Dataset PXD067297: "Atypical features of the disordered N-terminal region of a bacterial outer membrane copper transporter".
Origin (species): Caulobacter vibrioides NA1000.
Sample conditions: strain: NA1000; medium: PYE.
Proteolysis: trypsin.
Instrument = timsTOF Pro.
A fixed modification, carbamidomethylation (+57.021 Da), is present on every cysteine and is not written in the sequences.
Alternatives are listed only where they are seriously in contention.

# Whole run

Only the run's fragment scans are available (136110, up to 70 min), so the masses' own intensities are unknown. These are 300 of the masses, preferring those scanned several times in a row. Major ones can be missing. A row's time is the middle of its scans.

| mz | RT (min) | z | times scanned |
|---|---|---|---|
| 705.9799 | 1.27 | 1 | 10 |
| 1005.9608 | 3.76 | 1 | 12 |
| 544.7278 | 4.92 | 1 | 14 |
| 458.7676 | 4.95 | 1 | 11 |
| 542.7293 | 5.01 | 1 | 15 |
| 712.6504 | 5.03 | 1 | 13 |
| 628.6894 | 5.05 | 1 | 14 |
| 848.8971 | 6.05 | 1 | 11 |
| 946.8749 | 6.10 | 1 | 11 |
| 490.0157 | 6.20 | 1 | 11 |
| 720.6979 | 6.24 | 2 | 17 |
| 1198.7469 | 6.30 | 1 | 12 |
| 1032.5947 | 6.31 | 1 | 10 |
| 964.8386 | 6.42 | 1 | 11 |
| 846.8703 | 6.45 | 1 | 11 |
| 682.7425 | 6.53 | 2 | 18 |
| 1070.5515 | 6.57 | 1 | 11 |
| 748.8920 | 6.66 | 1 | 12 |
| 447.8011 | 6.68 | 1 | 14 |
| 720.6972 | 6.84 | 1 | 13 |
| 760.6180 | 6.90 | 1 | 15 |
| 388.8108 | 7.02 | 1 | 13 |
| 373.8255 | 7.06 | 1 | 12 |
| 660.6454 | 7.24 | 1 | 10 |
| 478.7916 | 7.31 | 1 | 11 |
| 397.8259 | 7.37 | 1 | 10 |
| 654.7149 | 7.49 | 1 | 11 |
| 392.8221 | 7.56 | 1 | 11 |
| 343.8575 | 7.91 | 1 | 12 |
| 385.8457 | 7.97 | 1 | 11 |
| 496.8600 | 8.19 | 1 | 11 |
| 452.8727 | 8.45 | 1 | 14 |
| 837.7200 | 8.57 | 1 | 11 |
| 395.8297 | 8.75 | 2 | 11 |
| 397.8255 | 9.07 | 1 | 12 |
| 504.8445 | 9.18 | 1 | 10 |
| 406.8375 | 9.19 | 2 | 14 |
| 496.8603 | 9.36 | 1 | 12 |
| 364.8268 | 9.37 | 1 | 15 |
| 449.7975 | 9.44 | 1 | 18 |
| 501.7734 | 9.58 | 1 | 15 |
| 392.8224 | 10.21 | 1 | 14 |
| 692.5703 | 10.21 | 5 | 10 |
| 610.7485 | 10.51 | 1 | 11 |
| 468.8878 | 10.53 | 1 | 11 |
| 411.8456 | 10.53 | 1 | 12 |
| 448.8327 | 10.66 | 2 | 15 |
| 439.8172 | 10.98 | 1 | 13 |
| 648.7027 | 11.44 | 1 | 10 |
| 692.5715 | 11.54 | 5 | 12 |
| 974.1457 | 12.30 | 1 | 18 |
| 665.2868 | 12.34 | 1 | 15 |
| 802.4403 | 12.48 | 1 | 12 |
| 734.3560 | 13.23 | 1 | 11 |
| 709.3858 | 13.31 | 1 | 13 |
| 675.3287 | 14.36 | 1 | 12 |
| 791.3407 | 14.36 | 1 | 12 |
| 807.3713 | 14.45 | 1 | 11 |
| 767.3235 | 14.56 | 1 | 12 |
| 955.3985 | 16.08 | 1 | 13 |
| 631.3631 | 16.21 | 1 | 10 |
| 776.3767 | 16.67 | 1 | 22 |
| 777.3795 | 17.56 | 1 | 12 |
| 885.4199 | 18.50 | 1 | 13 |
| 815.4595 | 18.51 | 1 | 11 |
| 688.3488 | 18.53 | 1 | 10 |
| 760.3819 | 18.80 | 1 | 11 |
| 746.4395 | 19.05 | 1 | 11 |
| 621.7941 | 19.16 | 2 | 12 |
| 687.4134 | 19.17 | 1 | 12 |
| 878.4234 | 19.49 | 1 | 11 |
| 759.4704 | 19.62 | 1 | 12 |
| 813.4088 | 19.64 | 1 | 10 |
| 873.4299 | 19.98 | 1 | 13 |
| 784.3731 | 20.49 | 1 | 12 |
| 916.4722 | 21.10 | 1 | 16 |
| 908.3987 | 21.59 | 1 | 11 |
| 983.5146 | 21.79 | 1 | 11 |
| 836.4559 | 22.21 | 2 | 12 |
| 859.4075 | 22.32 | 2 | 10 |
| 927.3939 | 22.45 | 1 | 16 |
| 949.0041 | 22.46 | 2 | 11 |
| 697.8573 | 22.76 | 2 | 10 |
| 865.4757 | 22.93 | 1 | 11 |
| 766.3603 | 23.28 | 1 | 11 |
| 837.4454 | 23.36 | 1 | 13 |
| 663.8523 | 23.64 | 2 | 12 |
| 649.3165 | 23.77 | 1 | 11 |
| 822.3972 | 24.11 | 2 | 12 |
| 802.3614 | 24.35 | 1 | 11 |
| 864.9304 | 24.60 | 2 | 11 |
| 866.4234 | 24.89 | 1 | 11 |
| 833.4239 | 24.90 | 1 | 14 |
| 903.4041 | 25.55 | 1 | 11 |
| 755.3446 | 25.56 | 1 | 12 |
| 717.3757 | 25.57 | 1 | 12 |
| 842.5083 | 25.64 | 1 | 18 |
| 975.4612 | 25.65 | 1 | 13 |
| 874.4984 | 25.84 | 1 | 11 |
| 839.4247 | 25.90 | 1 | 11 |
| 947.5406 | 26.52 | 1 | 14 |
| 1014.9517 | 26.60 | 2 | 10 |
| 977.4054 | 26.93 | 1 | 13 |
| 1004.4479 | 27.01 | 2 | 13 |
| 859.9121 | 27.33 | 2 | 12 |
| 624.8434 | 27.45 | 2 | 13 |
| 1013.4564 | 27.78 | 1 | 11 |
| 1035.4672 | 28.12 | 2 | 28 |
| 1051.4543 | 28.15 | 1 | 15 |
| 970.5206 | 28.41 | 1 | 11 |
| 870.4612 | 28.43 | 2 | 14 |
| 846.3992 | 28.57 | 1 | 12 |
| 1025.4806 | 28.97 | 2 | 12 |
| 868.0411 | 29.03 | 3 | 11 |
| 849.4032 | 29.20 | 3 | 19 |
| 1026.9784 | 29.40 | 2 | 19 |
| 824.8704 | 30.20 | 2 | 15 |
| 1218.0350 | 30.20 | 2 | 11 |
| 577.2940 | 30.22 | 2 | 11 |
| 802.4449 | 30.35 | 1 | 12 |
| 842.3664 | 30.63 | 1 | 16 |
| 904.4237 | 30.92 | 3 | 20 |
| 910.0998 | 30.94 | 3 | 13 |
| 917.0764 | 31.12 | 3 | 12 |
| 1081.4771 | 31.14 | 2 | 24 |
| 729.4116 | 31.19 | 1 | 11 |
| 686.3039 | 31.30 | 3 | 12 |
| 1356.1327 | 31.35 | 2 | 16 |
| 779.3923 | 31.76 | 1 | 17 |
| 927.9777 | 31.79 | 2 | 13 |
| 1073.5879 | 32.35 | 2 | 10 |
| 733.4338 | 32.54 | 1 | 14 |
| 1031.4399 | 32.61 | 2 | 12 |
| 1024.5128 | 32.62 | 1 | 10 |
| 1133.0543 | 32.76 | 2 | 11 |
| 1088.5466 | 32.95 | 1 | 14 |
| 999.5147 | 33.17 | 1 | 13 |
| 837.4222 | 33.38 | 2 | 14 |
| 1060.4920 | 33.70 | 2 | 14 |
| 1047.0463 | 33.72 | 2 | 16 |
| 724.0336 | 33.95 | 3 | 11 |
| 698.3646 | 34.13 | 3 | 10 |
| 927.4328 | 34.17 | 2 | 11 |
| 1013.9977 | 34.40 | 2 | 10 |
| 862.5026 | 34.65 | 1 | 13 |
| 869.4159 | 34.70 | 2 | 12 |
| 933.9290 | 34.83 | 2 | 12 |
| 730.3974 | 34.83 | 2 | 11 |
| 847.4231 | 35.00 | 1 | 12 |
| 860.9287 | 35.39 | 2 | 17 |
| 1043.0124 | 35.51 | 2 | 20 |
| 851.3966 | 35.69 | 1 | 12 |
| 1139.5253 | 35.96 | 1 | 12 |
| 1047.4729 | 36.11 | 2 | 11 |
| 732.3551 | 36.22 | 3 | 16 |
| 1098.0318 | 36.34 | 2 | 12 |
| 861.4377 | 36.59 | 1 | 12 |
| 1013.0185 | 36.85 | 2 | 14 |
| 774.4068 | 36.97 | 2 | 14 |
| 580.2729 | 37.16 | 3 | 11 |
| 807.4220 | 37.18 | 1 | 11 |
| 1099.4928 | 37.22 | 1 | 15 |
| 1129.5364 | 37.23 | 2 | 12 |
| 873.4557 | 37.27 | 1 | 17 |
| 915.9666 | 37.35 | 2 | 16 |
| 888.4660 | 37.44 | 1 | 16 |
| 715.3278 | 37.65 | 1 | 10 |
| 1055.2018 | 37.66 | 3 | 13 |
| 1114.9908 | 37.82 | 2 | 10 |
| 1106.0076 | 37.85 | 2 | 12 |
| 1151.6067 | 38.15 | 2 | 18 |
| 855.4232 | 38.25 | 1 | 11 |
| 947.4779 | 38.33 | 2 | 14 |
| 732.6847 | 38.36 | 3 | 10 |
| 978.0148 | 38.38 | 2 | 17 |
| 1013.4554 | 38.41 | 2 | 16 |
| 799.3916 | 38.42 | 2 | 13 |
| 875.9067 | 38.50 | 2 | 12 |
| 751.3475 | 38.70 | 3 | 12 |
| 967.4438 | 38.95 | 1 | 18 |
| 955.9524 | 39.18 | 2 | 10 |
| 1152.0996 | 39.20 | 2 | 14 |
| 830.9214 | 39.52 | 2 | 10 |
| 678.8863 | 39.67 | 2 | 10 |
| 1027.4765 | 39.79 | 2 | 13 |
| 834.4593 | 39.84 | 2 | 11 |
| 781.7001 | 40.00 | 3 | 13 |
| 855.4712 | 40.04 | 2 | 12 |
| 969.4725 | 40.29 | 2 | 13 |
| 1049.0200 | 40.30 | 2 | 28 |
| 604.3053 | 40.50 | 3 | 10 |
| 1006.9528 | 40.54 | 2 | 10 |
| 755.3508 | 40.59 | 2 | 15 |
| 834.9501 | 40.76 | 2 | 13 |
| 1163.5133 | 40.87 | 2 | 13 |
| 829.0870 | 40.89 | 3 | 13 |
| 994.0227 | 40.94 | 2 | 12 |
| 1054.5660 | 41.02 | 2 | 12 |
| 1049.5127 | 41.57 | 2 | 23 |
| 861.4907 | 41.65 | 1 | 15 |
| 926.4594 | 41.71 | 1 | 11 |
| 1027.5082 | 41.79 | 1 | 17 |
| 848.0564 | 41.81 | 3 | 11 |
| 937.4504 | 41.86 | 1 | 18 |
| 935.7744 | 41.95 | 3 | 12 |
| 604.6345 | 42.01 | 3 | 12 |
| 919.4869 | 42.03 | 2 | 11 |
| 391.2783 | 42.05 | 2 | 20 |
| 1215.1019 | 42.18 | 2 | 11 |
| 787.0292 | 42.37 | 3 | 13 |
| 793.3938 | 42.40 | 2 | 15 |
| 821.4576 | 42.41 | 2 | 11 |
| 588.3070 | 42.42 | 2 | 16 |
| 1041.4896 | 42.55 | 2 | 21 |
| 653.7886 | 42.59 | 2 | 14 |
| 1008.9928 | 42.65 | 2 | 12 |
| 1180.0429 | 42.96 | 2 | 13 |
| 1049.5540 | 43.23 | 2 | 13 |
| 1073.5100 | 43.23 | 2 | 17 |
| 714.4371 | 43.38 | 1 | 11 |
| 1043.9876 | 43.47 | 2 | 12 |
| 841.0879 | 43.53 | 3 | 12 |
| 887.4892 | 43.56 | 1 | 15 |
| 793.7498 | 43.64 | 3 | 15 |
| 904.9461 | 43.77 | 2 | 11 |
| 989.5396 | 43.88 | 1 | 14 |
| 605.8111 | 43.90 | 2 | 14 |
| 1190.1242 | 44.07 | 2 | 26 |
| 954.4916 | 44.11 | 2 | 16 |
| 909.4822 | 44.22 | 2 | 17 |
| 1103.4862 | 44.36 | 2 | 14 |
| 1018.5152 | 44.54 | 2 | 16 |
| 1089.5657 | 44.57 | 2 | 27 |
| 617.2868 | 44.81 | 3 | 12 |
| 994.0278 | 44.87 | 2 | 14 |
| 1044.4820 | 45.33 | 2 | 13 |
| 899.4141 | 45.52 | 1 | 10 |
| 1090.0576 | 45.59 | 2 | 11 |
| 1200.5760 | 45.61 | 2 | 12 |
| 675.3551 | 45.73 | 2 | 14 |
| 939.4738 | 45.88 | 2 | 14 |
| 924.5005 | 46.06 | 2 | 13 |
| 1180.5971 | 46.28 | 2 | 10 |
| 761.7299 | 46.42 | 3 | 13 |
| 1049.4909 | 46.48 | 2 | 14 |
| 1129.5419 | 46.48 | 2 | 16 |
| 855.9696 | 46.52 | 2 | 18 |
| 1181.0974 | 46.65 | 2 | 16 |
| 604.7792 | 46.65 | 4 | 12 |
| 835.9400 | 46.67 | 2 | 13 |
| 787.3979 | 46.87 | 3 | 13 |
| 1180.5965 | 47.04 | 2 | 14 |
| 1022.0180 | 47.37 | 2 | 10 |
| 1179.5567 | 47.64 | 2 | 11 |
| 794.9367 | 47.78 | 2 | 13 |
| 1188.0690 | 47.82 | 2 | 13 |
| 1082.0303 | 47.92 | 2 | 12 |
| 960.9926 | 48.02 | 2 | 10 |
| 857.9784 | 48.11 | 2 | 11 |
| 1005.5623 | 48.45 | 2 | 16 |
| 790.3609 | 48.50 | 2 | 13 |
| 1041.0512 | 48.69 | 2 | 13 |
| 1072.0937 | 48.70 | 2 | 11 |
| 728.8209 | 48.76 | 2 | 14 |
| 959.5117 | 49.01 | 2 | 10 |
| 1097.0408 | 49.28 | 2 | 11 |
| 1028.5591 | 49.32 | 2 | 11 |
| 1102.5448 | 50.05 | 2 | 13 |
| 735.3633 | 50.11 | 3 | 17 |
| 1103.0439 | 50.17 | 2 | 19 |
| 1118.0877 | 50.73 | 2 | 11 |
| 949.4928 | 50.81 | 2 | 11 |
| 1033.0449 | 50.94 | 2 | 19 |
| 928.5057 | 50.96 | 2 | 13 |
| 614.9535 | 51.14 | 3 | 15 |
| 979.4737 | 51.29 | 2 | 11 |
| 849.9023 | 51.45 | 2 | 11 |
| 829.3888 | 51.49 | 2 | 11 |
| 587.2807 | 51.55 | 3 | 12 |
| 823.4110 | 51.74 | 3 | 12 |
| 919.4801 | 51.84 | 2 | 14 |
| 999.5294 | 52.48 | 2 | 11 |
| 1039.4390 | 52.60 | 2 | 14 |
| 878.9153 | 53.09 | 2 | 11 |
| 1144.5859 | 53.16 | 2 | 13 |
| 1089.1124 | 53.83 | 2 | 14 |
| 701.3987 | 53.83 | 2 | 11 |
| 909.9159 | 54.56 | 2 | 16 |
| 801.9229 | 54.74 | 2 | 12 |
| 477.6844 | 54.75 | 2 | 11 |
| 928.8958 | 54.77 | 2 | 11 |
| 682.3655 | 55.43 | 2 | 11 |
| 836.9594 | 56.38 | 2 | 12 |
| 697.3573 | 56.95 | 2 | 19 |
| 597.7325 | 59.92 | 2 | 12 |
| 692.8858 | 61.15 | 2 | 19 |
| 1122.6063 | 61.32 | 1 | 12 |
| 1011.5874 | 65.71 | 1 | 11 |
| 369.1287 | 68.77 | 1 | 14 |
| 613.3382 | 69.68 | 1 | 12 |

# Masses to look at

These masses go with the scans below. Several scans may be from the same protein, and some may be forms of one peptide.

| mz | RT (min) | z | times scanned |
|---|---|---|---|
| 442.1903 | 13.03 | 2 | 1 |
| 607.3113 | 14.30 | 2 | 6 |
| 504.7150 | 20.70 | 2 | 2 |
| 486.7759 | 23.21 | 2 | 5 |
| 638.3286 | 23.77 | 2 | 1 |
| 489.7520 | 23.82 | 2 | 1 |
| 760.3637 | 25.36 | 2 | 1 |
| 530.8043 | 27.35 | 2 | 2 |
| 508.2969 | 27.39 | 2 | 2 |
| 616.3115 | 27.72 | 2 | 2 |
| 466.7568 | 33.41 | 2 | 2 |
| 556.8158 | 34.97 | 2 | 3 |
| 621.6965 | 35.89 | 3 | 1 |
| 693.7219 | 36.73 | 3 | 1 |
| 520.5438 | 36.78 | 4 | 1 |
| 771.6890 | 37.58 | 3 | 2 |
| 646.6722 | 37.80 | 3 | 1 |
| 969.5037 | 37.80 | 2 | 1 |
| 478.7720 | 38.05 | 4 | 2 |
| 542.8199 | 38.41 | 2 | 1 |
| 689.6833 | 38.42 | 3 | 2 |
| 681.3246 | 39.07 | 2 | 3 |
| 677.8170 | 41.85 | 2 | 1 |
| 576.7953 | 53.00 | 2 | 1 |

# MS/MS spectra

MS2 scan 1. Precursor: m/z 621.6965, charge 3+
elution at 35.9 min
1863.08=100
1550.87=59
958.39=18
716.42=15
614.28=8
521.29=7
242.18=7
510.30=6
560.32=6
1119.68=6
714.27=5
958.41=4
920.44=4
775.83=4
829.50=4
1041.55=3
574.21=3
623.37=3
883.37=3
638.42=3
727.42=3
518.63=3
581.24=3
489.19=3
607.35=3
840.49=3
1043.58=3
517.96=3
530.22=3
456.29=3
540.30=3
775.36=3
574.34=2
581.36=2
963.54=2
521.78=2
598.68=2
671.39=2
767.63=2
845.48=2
First choice: ALKPGGGIKPDLPFTPVR
ID confidence: 0.45
Interpreted peaks:
1550.87 → y15
716.42 → y6
521.29 → y9 2+
829.50 → y7
727.42 → y14 2+
574.34 → b12 2+

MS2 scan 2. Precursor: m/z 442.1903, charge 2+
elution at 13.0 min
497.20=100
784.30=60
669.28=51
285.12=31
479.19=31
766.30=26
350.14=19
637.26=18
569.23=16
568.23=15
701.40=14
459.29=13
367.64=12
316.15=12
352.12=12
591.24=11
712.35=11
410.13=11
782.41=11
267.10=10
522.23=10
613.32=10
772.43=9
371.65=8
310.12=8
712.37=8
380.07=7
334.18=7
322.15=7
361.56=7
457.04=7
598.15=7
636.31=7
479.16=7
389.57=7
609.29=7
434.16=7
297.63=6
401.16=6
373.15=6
First choice: VDTAPDHE
ID confidence: 0.99
Interpreted peaks:
497.20 → y4
784.30 → y7
669.28 → y6
285.12 → y2
479.19 → y4-H2O
766.30 → y7-H2O
350.14 → int. PDH
568.23 → y5
316.15 → b3
267.10 → y2-H2O

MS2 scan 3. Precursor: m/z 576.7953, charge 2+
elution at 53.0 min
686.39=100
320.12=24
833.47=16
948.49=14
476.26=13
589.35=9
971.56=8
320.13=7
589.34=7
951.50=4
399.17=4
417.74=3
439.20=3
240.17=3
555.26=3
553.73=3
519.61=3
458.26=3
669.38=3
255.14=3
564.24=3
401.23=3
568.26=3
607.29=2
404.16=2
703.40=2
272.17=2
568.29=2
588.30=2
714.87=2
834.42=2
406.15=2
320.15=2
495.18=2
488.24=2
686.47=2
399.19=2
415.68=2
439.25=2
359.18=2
First choice: GFDFPLGFPR
ID confidence: 0.99
Interpreted peaks:
686.39 → y6
320.12 → b3
833.47 → y7
948.49 → y8
476.26 → y4
589.35 → y5
669.38 → y6-NH3
255.14 → y2-NH3
564.24 → b5
401.23 → y3-H2O
272.17 → y2
568.29 → precursor-NH3 2+

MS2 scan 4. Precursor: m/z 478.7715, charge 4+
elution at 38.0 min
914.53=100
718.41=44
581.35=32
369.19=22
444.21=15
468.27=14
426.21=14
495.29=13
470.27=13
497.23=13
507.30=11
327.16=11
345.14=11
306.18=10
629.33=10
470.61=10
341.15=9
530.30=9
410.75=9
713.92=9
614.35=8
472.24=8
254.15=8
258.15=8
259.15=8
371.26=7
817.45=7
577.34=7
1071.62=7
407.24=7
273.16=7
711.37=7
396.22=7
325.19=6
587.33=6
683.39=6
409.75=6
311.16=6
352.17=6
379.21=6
First choice: ITDGVAALTGVPVHIVHGR
ID confidence: 0.90
Interpreted peaks:
914.53 → y8
718.41 → y6
581.35 → y5
369.19 → y3
468.27 → y4
507.30 → y9 2+
713.92 → y14 2+
254.15 → int. GVP
577.34 → y11-H2O 2+
407.24 → int. IVHG
352.17 → y3-NH3

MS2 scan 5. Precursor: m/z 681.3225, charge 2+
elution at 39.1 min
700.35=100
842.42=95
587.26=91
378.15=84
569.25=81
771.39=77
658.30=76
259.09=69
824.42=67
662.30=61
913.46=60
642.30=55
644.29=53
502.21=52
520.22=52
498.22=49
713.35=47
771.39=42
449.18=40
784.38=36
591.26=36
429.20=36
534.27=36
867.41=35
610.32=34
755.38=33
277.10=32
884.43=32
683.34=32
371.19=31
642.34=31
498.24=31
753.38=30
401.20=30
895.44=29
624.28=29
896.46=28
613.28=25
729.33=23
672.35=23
First choice: SLAEDALAAAATEE
ID confidence: 0.99
Interpreted peaks:
700.35 → b7
842.42 → b9
587.26 → b6
378.15 → y3
569.25 → b6-H2O
259.09 → y2-H2O
824.42 → b9-H2O
662.30 → y7
913.46 → b10
644.29 → y7-H2O
502.21 → y5-H2O
520.22 → y5
498.22 → b5-H2O
771.39 → b8
449.18 → y4
591.26 → y6
429.20 → int. LAED
277.10 → y2
371.19 → int. DALA
753.38 → b8-H2O
401.20 → b4
895.44 → b10-H2O
672.35 → a7

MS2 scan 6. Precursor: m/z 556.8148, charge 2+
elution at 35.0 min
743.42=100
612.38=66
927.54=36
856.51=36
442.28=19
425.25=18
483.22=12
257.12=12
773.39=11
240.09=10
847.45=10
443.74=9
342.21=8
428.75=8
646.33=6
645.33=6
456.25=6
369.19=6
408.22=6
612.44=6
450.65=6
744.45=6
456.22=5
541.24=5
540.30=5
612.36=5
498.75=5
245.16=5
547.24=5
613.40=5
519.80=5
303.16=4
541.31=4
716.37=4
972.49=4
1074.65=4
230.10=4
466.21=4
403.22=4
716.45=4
First choice: GQAIMGIPAVR
ID confidence: 0.99
Interpreted peaks:
743.42 → y7
612.38 → y6
927.54 → y9
856.51 → y8
442.28 → y4
425.25 → y4-NH3
257.12 → b3
240.09 → b3-NH3
428.75 → y8 2+
541.24 → b6-NH3
519.80 → y10-NH3 2+

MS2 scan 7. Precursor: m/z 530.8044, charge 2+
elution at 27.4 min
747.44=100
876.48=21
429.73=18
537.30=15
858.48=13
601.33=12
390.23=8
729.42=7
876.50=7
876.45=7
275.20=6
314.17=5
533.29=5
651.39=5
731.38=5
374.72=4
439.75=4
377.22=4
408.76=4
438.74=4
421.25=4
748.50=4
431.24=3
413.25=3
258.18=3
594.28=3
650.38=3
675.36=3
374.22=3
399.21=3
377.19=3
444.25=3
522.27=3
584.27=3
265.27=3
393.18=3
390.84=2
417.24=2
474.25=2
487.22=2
First choice: ALEPLFDKK
ID confidence: 0.99
Interpreted peaks:
747.44 → y6
876.48 → y7
429.73 → y7-H2O 2+
537.30 → y4
858.48 → y7-H2O
601.33 → int. PLFDK
390.23 → y3
729.42 → y6-H2O
275.20 → y2
314.17 → b3
438.74 → y7 2+
258.18 → y2-NH3
650.38 → y5
374.22 → y6 2+

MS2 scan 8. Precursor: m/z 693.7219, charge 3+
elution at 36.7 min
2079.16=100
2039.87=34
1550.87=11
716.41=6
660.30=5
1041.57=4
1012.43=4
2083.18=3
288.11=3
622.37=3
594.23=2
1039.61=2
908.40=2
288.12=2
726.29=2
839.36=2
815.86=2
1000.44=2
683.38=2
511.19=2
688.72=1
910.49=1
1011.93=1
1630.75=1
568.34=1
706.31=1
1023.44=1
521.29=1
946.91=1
First choice: SEALKPGGGIKPDLPFTPVR
ID confidence: 0.90
Interpreted peaks:
2079.16 → precursor
1550.87 → y15
716.41 → y6
1041.57 → y9
288.12 → b3
683.38 → b7
910.49 → b10
568.34 → b12 2+
521.29 → y9 2+

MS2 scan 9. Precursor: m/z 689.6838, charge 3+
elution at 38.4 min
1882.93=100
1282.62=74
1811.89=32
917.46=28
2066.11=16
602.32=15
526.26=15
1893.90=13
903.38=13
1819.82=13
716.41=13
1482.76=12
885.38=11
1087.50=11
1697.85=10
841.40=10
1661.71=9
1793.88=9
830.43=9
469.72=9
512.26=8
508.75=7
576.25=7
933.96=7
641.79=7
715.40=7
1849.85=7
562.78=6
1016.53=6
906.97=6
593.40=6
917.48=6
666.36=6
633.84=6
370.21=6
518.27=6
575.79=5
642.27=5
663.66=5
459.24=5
First choice: ALANNTTDHLVSDINALRE
ID confidence: 0.99
Interpreted peaks:
1882.93 → y17
1811.89 → y16
917.46 → y8
602.32 → y5
526.26 → b10 2+
1482.76 → y13
1697.85 → y15
1793.88 → y16-H2O
830.43 → y7
469.72 → b9 2+
715.40 → y6
1016.53 → y9
633.84 → y11 2+
370.21 → b4
575.79 → b11 2+
459.24 → y8 2+

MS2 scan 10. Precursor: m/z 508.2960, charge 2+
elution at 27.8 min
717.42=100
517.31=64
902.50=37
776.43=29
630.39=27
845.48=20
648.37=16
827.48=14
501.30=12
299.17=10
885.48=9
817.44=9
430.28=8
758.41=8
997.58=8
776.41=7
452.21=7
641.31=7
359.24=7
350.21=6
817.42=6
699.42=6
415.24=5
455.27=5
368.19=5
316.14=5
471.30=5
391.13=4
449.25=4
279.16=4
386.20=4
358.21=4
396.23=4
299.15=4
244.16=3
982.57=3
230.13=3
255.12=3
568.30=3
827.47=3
First choice: LGQSLSALAR
ID confidence: 0.99
Interpreted peaks:
717.42 → y7
517.31 → y5
902.50 → y9
630.39 → y6
845.48 → y8
299.17 → b3
885.48 → y9-NH3
430.28 → y4
359.24 → y3
350.21 → y7-H2O 2+
699.42 → y7-H2O
368.19 → b4-H2O
386.20 → b4
358.21 → a4
568.30 → b6-H2O
827.47 → y8-H2O

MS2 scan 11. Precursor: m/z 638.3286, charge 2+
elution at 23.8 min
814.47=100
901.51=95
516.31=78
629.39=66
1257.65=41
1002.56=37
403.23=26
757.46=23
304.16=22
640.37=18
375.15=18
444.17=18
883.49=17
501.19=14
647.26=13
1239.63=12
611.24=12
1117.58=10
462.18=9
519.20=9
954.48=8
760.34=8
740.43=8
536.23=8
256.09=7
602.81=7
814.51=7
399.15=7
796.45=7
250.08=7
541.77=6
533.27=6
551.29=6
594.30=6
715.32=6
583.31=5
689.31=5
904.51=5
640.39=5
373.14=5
First choice: ASDTSGQILVER
ID confidence: 0.99
Interpreted peaks:
814.47 → y7
901.51 → y8
516.31 → y4
629.39 → y5
1002.56 → y9
403.23 → y3
757.46 → y6
304.16 → y2
375.15 → b4
444.17 → b5-H2O
883.49 → y8-H2O
501.19 → b6-H2O
647.26 → b7
1117.58 → y10
462.18 → b5
519.20 → b6
954.48 → b10-H2O
760.34 → b8
740.43 → y6-NH3
256.09 → b3-H2O
602.81 → y11 2+
796.45 → y7-H2O
594.30 → y11-NH3 2+

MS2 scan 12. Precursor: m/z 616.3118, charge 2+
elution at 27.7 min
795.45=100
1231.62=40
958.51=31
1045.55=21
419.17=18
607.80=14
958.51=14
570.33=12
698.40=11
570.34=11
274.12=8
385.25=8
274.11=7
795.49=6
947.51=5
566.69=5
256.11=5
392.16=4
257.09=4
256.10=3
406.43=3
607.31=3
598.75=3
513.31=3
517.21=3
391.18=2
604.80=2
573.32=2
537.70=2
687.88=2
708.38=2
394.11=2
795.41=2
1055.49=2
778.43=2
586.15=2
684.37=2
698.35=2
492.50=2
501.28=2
First choice: WSYPQGQPLR
ID confidence: 0.99
Interpreted peaks:
795.45 → y7
1231.62 → precursor
1045.55 → y9
419.17 → b3-H2O
607.80 → precursor-NH3 2+
958.51 → y8
698.40 → y6
570.34 → y5
274.12 → b2
385.25 → y3
256.11 → b2-H2O
607.31 → precursor-H2O 2+
513.31 → y4
778.43 → y7-NH3

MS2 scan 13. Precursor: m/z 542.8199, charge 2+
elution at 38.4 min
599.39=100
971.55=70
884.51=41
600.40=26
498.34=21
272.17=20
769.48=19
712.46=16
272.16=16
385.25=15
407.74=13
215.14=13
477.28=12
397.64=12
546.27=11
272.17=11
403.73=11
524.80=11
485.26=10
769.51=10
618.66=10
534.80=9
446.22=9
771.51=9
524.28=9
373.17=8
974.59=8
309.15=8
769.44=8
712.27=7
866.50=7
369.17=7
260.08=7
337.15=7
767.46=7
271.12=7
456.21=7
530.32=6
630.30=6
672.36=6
First choice: LSDGLTILPR
ID confidence: 0.99
Interpreted peaks:
599.39 → y5
971.55 → y9
884.51 → y8
498.34 → y4
769.48 → y7
712.46 → y6
272.16 → int. GLT
385.25 → y3
215.14 → int. LT
477.28 → y9-H2O 2+
272.17 → y2
373.17 → b4
866.50 → y8-H2O

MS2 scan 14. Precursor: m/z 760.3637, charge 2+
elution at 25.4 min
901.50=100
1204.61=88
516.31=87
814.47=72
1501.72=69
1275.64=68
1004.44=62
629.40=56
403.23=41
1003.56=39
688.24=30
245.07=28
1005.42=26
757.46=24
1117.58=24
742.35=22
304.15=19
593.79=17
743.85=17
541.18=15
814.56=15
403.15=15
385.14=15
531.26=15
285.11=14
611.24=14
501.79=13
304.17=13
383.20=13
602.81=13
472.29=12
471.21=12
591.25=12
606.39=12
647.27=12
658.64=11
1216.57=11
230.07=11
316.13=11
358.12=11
Relative to scan 11, the neutral mass is about 244.07 Da heavier. Shared peaks include that scan's y3, y4, y5, y6, y7, y8, y10 and y11 2+.
First choice: DEASDTSGQILVER
ID confidence: 0.99
Interpreted peaks:
901.50 → y8
1204.61 → y11
516.31 → y4
814.47 → y7
1275.64 → y12
629.40 → y5
403.23 → y3
688.24 → b7-H2O
757.46 → y6
1117.58 → y10
403.15 → b4
385.14 → b4-H2O
501.79 → y9 2+
304.17 → y2
602.81 → y11 2+
1216.57 → b12

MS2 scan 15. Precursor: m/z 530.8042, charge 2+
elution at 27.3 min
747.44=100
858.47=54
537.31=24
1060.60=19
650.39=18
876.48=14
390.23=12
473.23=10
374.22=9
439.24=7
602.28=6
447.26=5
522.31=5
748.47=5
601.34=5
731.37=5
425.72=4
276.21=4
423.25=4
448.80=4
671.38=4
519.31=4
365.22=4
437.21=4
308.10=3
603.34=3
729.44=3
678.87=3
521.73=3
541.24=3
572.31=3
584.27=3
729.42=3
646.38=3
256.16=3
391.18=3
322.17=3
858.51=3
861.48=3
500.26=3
Same precursor as scan 7 and at about the same time. Shared peaks include scan 7's y3, y4, y5, y6, y6 2+ and y7.
First choice: ALEPLFDKK
ID confidence: 0.99
Interpreted peaks:
747.44 → y6
858.47 → y7-H2O
537.31 → y4
1060.60 → precursor
650.39 → y5
876.48 → y7
390.23 → y3
374.22 → y6 2+
601.34 → int. PLFDK
671.38 → b6
365.22 → y6-H2O 2+
729.44 → y6-H2O

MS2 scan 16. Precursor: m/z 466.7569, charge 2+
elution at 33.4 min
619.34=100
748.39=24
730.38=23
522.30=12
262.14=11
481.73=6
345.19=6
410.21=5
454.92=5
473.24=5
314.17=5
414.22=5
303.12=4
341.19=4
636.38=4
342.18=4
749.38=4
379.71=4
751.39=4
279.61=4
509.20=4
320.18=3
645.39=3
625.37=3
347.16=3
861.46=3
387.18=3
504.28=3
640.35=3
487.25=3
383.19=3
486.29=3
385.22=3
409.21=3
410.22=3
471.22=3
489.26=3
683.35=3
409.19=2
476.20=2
Compared with scan 15, the neutral mass is about 128.09 Da lighter. Moved by the same mass: that scan's y3 to 262.14 (y2 here), y4 to 409.21 (y3 here), y5 to 522.30 (y4 here), y6 to 619.34 (y5 here), y7 to 748.39 (y6 here).
First choice: ALEPLFDK
ID confidence: 0.99
Interpreted peaks:
619.34 → y5
748.39 → y6
730.38 → y6-H2O
522.30 → y4
262.14 → y2
473.24 → int. PLFD
314.17 → b3
861.46 → y7
504.28 → y4-H2O
487.25 → int. EPLF
409.21 → y3

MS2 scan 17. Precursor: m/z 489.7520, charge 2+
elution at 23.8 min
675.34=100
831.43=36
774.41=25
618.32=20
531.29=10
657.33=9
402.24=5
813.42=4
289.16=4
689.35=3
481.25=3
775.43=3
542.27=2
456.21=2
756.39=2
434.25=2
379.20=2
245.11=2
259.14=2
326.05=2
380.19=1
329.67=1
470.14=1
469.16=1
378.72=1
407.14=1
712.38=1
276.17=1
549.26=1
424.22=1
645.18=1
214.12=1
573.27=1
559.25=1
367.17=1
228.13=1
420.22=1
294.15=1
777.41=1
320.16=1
First choice: FGVGSEINR
ID confidence: 0.99
Interpreted peaks:
675.34 → y6
831.43 → y8
774.41 → y7
618.32 → y5
531.29 → y4
657.33 → y6-H2O
402.24 → y3
813.42 → y8-H2O
289.16 → y2
756.39 → y7-H2O
276.17 → a3
214.12 → int. GVG
559.25 → b6-H2O
228.13 → int. IN

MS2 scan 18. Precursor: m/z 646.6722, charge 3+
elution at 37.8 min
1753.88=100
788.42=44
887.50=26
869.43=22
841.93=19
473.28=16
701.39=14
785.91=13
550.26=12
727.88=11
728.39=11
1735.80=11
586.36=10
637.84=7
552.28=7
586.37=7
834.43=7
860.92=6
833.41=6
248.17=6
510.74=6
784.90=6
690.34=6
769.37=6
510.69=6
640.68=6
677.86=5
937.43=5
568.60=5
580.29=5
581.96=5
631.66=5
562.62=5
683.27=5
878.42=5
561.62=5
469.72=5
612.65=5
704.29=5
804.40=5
Compared with scan 9, the neutral mass is about 129.03 Da lighter. The peaks in common include scan 9's b9 2+. Shifted by that mass: scan 9's y5 to 473.28 (y4 here), y6 to 586.36 (y5 here), y7 to 701.39 (y6 here), y8 to 788.42 (y7 here), y9 to 887.50 (y8 here).
First choice: ALANNTTDHLVSDINALR
ID confidence: 0.99
Interpreted peaks:
1753.88 → y16
788.42 → y7
887.50 → y8
841.93 → y15 2+
473.28 → y4
701.39 → y6
727.88 → y13 2+
728.39 → y13 2+ isotope
586.36 → y5
833.41 → y15-NH3 2+
784.90 → y14 2+
561.62 → y15 3+
469.72 → b9 2+

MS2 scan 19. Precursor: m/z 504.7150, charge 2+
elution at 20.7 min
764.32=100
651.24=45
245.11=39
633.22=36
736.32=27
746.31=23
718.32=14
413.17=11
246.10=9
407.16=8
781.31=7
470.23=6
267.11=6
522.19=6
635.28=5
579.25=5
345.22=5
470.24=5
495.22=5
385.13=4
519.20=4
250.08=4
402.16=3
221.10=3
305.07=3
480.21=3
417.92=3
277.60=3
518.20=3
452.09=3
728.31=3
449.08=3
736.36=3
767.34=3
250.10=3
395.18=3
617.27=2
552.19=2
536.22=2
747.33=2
First choice: EHGPDDLPE
ID confidence: 0.95
Interpreted peaks:
764.32 → b7
651.24 → b6
245.11 → y2
633.22 → b6-H2O
736.32 → a7
746.31 → b7-H2O
267.11 → b2
385.13 → int. GPDD
518.20 → b5-H2O
536.22 → b5

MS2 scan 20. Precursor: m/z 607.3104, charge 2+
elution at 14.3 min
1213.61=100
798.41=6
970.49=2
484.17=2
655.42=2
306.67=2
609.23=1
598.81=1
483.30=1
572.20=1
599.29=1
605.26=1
First choice: SRPTVAADGPDK
ID confidence: 0.90
Interpreted peaks:
1213.61 → precursor
798.41 → b8
970.49 → y10
306.67 → b6 2+
598.81 → precursor-NH3 2+

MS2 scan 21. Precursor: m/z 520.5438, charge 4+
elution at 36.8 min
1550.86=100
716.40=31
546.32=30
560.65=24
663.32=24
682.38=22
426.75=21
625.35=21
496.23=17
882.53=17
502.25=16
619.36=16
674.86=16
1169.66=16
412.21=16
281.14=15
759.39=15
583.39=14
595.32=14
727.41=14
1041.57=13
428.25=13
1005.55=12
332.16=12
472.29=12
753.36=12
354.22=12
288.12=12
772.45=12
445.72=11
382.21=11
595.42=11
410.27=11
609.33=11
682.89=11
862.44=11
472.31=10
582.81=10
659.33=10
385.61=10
The same neutral mass as scan 8, in a different charge state and at about the same time. The peaks in common include scan 8's b3, y6, y9 and y15.
First choice: SEALKPGGGIKPDLPFTPVR
ID confidence: 0.90
Interpreted peaks:
1550.86 → y15
716.40 → y6
682.38 → b14 2+
619.36 → y5
1169.66 → y10
727.41 → y14 2+
1041.57 → y9
428.25 → y11 3+
472.29 → y4
354.22 → y3-NH3
288.12 → b3
382.21 → int. PGGGI
410.27 → int. ALKP
609.33 → b6-NH3

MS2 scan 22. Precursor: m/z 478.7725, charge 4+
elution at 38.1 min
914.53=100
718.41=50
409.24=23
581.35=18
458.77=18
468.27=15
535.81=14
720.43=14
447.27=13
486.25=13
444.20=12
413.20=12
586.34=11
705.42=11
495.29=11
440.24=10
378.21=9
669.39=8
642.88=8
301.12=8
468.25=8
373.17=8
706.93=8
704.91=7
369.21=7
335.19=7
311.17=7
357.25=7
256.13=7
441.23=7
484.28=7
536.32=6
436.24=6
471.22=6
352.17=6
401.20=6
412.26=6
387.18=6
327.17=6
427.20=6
The same precursor as scan 4 and at about the same time. The peaks in common include scan 4's y4, y5, y6 and y8.
First choice: ITDGVAALTGVPVHIVHGR
ID confidence: 0.99
Interpreted peaks:
914.53 → y8
718.41 → y6
409.24 → y7 2+
581.35 → y5
468.27 → y4
535.81 → y10 2+
447.27 → int. PVHI
486.25 → b5
586.34 → y11 2+
705.42 → y14-H2O 2+ isotope
669.39 → y13-H2O 2+
642.88 → y12 2+
373.17 → int. TDGV
704.91 → y14-H2O 2+
352.17 → y3-NH3
387.18 → b4

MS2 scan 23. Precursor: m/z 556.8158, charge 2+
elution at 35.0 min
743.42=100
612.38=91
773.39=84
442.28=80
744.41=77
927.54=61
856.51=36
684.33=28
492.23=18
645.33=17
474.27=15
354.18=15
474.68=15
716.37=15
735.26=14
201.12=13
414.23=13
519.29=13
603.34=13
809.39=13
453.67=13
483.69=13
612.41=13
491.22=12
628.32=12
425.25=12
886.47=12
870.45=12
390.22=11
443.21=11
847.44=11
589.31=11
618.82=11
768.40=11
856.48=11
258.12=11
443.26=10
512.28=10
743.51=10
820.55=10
The same precursor as scan 6 and at about the same time. Shared peaks include scan 6's y4, y6, y7, y8 and y9.
First choice: GQAIMGIPAVR
ID confidence: 0.99
Interpreted peaks:
743.42 → y7
612.38 → y6
442.28 → y4
927.54 → y9
856.51 → y8
425.25 → y4-NH3
768.40 → b8

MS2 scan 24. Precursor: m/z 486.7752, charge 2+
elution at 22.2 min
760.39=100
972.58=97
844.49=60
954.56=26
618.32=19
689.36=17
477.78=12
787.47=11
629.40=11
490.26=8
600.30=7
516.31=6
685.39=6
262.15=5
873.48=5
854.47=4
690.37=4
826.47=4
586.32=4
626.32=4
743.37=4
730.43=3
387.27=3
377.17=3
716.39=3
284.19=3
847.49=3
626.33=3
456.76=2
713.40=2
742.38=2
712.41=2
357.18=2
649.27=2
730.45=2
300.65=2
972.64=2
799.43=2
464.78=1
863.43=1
First choice: VIAAQLDSR
ID confidence: 0.99
Interpreted peaks:
760.39 → y7
618.32 → y5
689.36 → y6
490.26 → y4
262.15 → y2
873.48 → y8
743.37 → y7-NH3
377.17 → y3
284.19 → b3
742.38 → y7-H2O
357.18 → int. QLD
300.65 → y5-H2O 2+
Looks chimeric with: KGGTLEVIR, charge 2, m/z 486.79; its peaks: y3 387.27, y4 516.31, b6 586.32, y5 629.40, b7 685.39, y6 730.45, y7 787.47, y8 844.49

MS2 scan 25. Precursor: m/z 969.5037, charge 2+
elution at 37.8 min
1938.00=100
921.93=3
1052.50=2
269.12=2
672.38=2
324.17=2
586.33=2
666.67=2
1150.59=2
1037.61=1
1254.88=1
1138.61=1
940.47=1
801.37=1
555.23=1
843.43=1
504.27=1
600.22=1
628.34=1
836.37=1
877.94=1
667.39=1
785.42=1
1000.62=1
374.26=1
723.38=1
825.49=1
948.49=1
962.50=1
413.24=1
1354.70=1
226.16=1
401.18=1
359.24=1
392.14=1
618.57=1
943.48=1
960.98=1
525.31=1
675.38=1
First choice: ALANNTTDHLVSDINALR
ID confidence: 0.60
Interpreted peaks:
1938.00 → precursor
1150.59 → b11
801.37 → b8
359.24 → y3
960.98 → precursor-NH3 2+

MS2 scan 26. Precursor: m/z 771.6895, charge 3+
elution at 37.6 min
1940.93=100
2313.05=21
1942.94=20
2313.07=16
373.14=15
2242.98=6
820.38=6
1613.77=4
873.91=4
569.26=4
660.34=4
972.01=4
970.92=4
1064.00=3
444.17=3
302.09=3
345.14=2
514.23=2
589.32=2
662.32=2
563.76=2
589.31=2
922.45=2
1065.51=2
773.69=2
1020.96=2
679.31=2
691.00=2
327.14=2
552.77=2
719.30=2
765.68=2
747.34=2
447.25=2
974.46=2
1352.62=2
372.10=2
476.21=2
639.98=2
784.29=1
First choice: ADGEPVMFLHGGPGGACAPVMSR
ID confidence: 0.90
Interpreted peaks:
1940.93 → y19
2313.05 → precursor
373.14 → b4
820.38 → y7
1613.77 → y16
569.26 → b6
660.34 → y6
1064.00 → y21 2+
345.14 → a4
589.31 → y5
922.45 → y18 2+
765.68 → precursor-H2O 3+
747.34 → b16 2+

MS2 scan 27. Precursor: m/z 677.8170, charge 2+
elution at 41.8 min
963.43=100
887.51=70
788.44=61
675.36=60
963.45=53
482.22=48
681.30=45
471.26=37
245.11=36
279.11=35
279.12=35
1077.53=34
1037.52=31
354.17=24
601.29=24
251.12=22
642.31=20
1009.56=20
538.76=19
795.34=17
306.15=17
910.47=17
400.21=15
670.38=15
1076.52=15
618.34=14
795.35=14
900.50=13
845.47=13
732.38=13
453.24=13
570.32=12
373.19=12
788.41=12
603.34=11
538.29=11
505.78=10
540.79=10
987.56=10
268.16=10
First choice: MFLPANPYDMR
ID confidence: 0.99
Interpreted peaks:
963.43 → y8
482.22 → y8 2+
681.30 → y5
279.12 → b2
251.12 → a2
538.76 → y9 2+
795.34 → y6
306.15 → y2
1076.52 → y9

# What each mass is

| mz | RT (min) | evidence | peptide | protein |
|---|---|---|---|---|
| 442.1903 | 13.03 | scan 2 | VDTAPDHE | Proline iminopeptidase (A0A0H3C8E6) |
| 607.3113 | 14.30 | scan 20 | SRPTVAADGPDK | Proline iminopeptidase (A0A0H3C8E6) |
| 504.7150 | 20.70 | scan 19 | EHGPDDLPE | Molybdopterin-guanine dinucleotide biosynthesis protein A (A0A0H3C9I1) |
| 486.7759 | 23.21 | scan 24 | VIAAQLDSR | moaB |
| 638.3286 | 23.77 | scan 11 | ASDTSGQILVER | moaB |
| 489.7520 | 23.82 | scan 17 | FGVGSEINR | Molybdopterin-guanine dinucleotide biosynthesis protein A (A0A0H3C9I1) |
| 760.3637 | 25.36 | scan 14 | DEASDTSGQILVER | moaB |
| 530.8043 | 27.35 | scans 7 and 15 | ALEPLFDKK | moaB |
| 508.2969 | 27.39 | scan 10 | LGQSLSALAR | MarR-family transcriptional regulator (A0A0H3C8H9) |
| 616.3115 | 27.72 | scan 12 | WSYPQGQPLR | Proline iminopeptidase (A0A0H3C8E6) |
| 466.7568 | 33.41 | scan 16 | ALEPLFDK | moaB |
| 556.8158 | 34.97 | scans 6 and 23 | GQAIMGIPAVR | Molybdopterin-guanine dinucleotide biosynthesis protein A (A0A0H3C9I1) |
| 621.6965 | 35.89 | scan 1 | ALKPGGGIKPDLPFTPVR (only a guess) | moaB, if the peptide is right |
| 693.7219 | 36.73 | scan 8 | SEALKPGGGIKPDLPFTPVR | moaB |
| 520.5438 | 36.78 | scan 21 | SEALKPGGGIKPDLPFTPVR | moaB |
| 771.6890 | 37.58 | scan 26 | ADGEPVMFLHGGPGGACAPVMSR | Proline iminopeptidase (A0A0H3C8E6) |
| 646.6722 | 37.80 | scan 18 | ALANNTTDHLVSDINALR | Proline iminopeptidase (A0A0H3C8E6) |
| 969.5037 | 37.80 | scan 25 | ALANNTTDHLVSDINALR (uncertain) | Proline iminopeptidase (A0A0H3C8E6), if the peptide is right |
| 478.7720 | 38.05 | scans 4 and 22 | ITDGVAALTGVPVHIVHGR | Proline iminopeptidase (A0A0H3C8E6) |
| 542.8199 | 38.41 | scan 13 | LSDGLTILPR | Repair PSII-family membrane protein (A0A0H3CFA7) |
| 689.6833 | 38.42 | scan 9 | ALANNTTDHLVSDINALRE | Proline iminopeptidase (A0A0H3C8E6) |
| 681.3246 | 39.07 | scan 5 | SLAEDALAAAATEE | Molybdopterin-guanine dinucleotide biosynthesis protein A (A0A0H3C9I1) |
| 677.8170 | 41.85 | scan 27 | MFLPANPYDMR | MarR-family transcriptional regulator (A0A0H3C8H9) |
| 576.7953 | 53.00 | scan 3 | GFDFPLGFPR | Molybdopterin-guanine dinucleotide biosynthesis protein A (A0A0H3C9I1) |

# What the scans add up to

- Scans 2, 4, 9, 12, 18, 20, 22 and 26: 7 peptides of Proline iminopeptidase (CCNA_01567, A0A0H3C8E6). These scans cover residues 16-25, 31-38, 47-69, 89-119 and 288-306 of its 361 residues. Scan 25 may belong here too.
- Scans 3, 5, 6, 17, 19 and 23: 5 peptides of Molybdopterin-guanine dinucleotide biosynthesis protein A (CCNA_02098, A0A0H3C9I1). These scans cover residues 73-82, 118-126, 154-162, 187-197 and 279-292 of its 298 residues.
- Scans 7, 8, 11, 14, 15, 16, 21 and 24: 6 peptides of Molybdenum cofactor biosynthesis protein B (moaB, A0A0H3C3L0). These scans cover residues 2-21, 32-45, 99-107 and 159-167 of its 183 residues. Scan 1 may belong here too.
- Scans 10 and 27: 2 peptides of MarR-family transcriptional regulator (CCNA_01913, A0A0H3C8H9). These scans cover residues 1-11 and 87-96 of its 126 residues.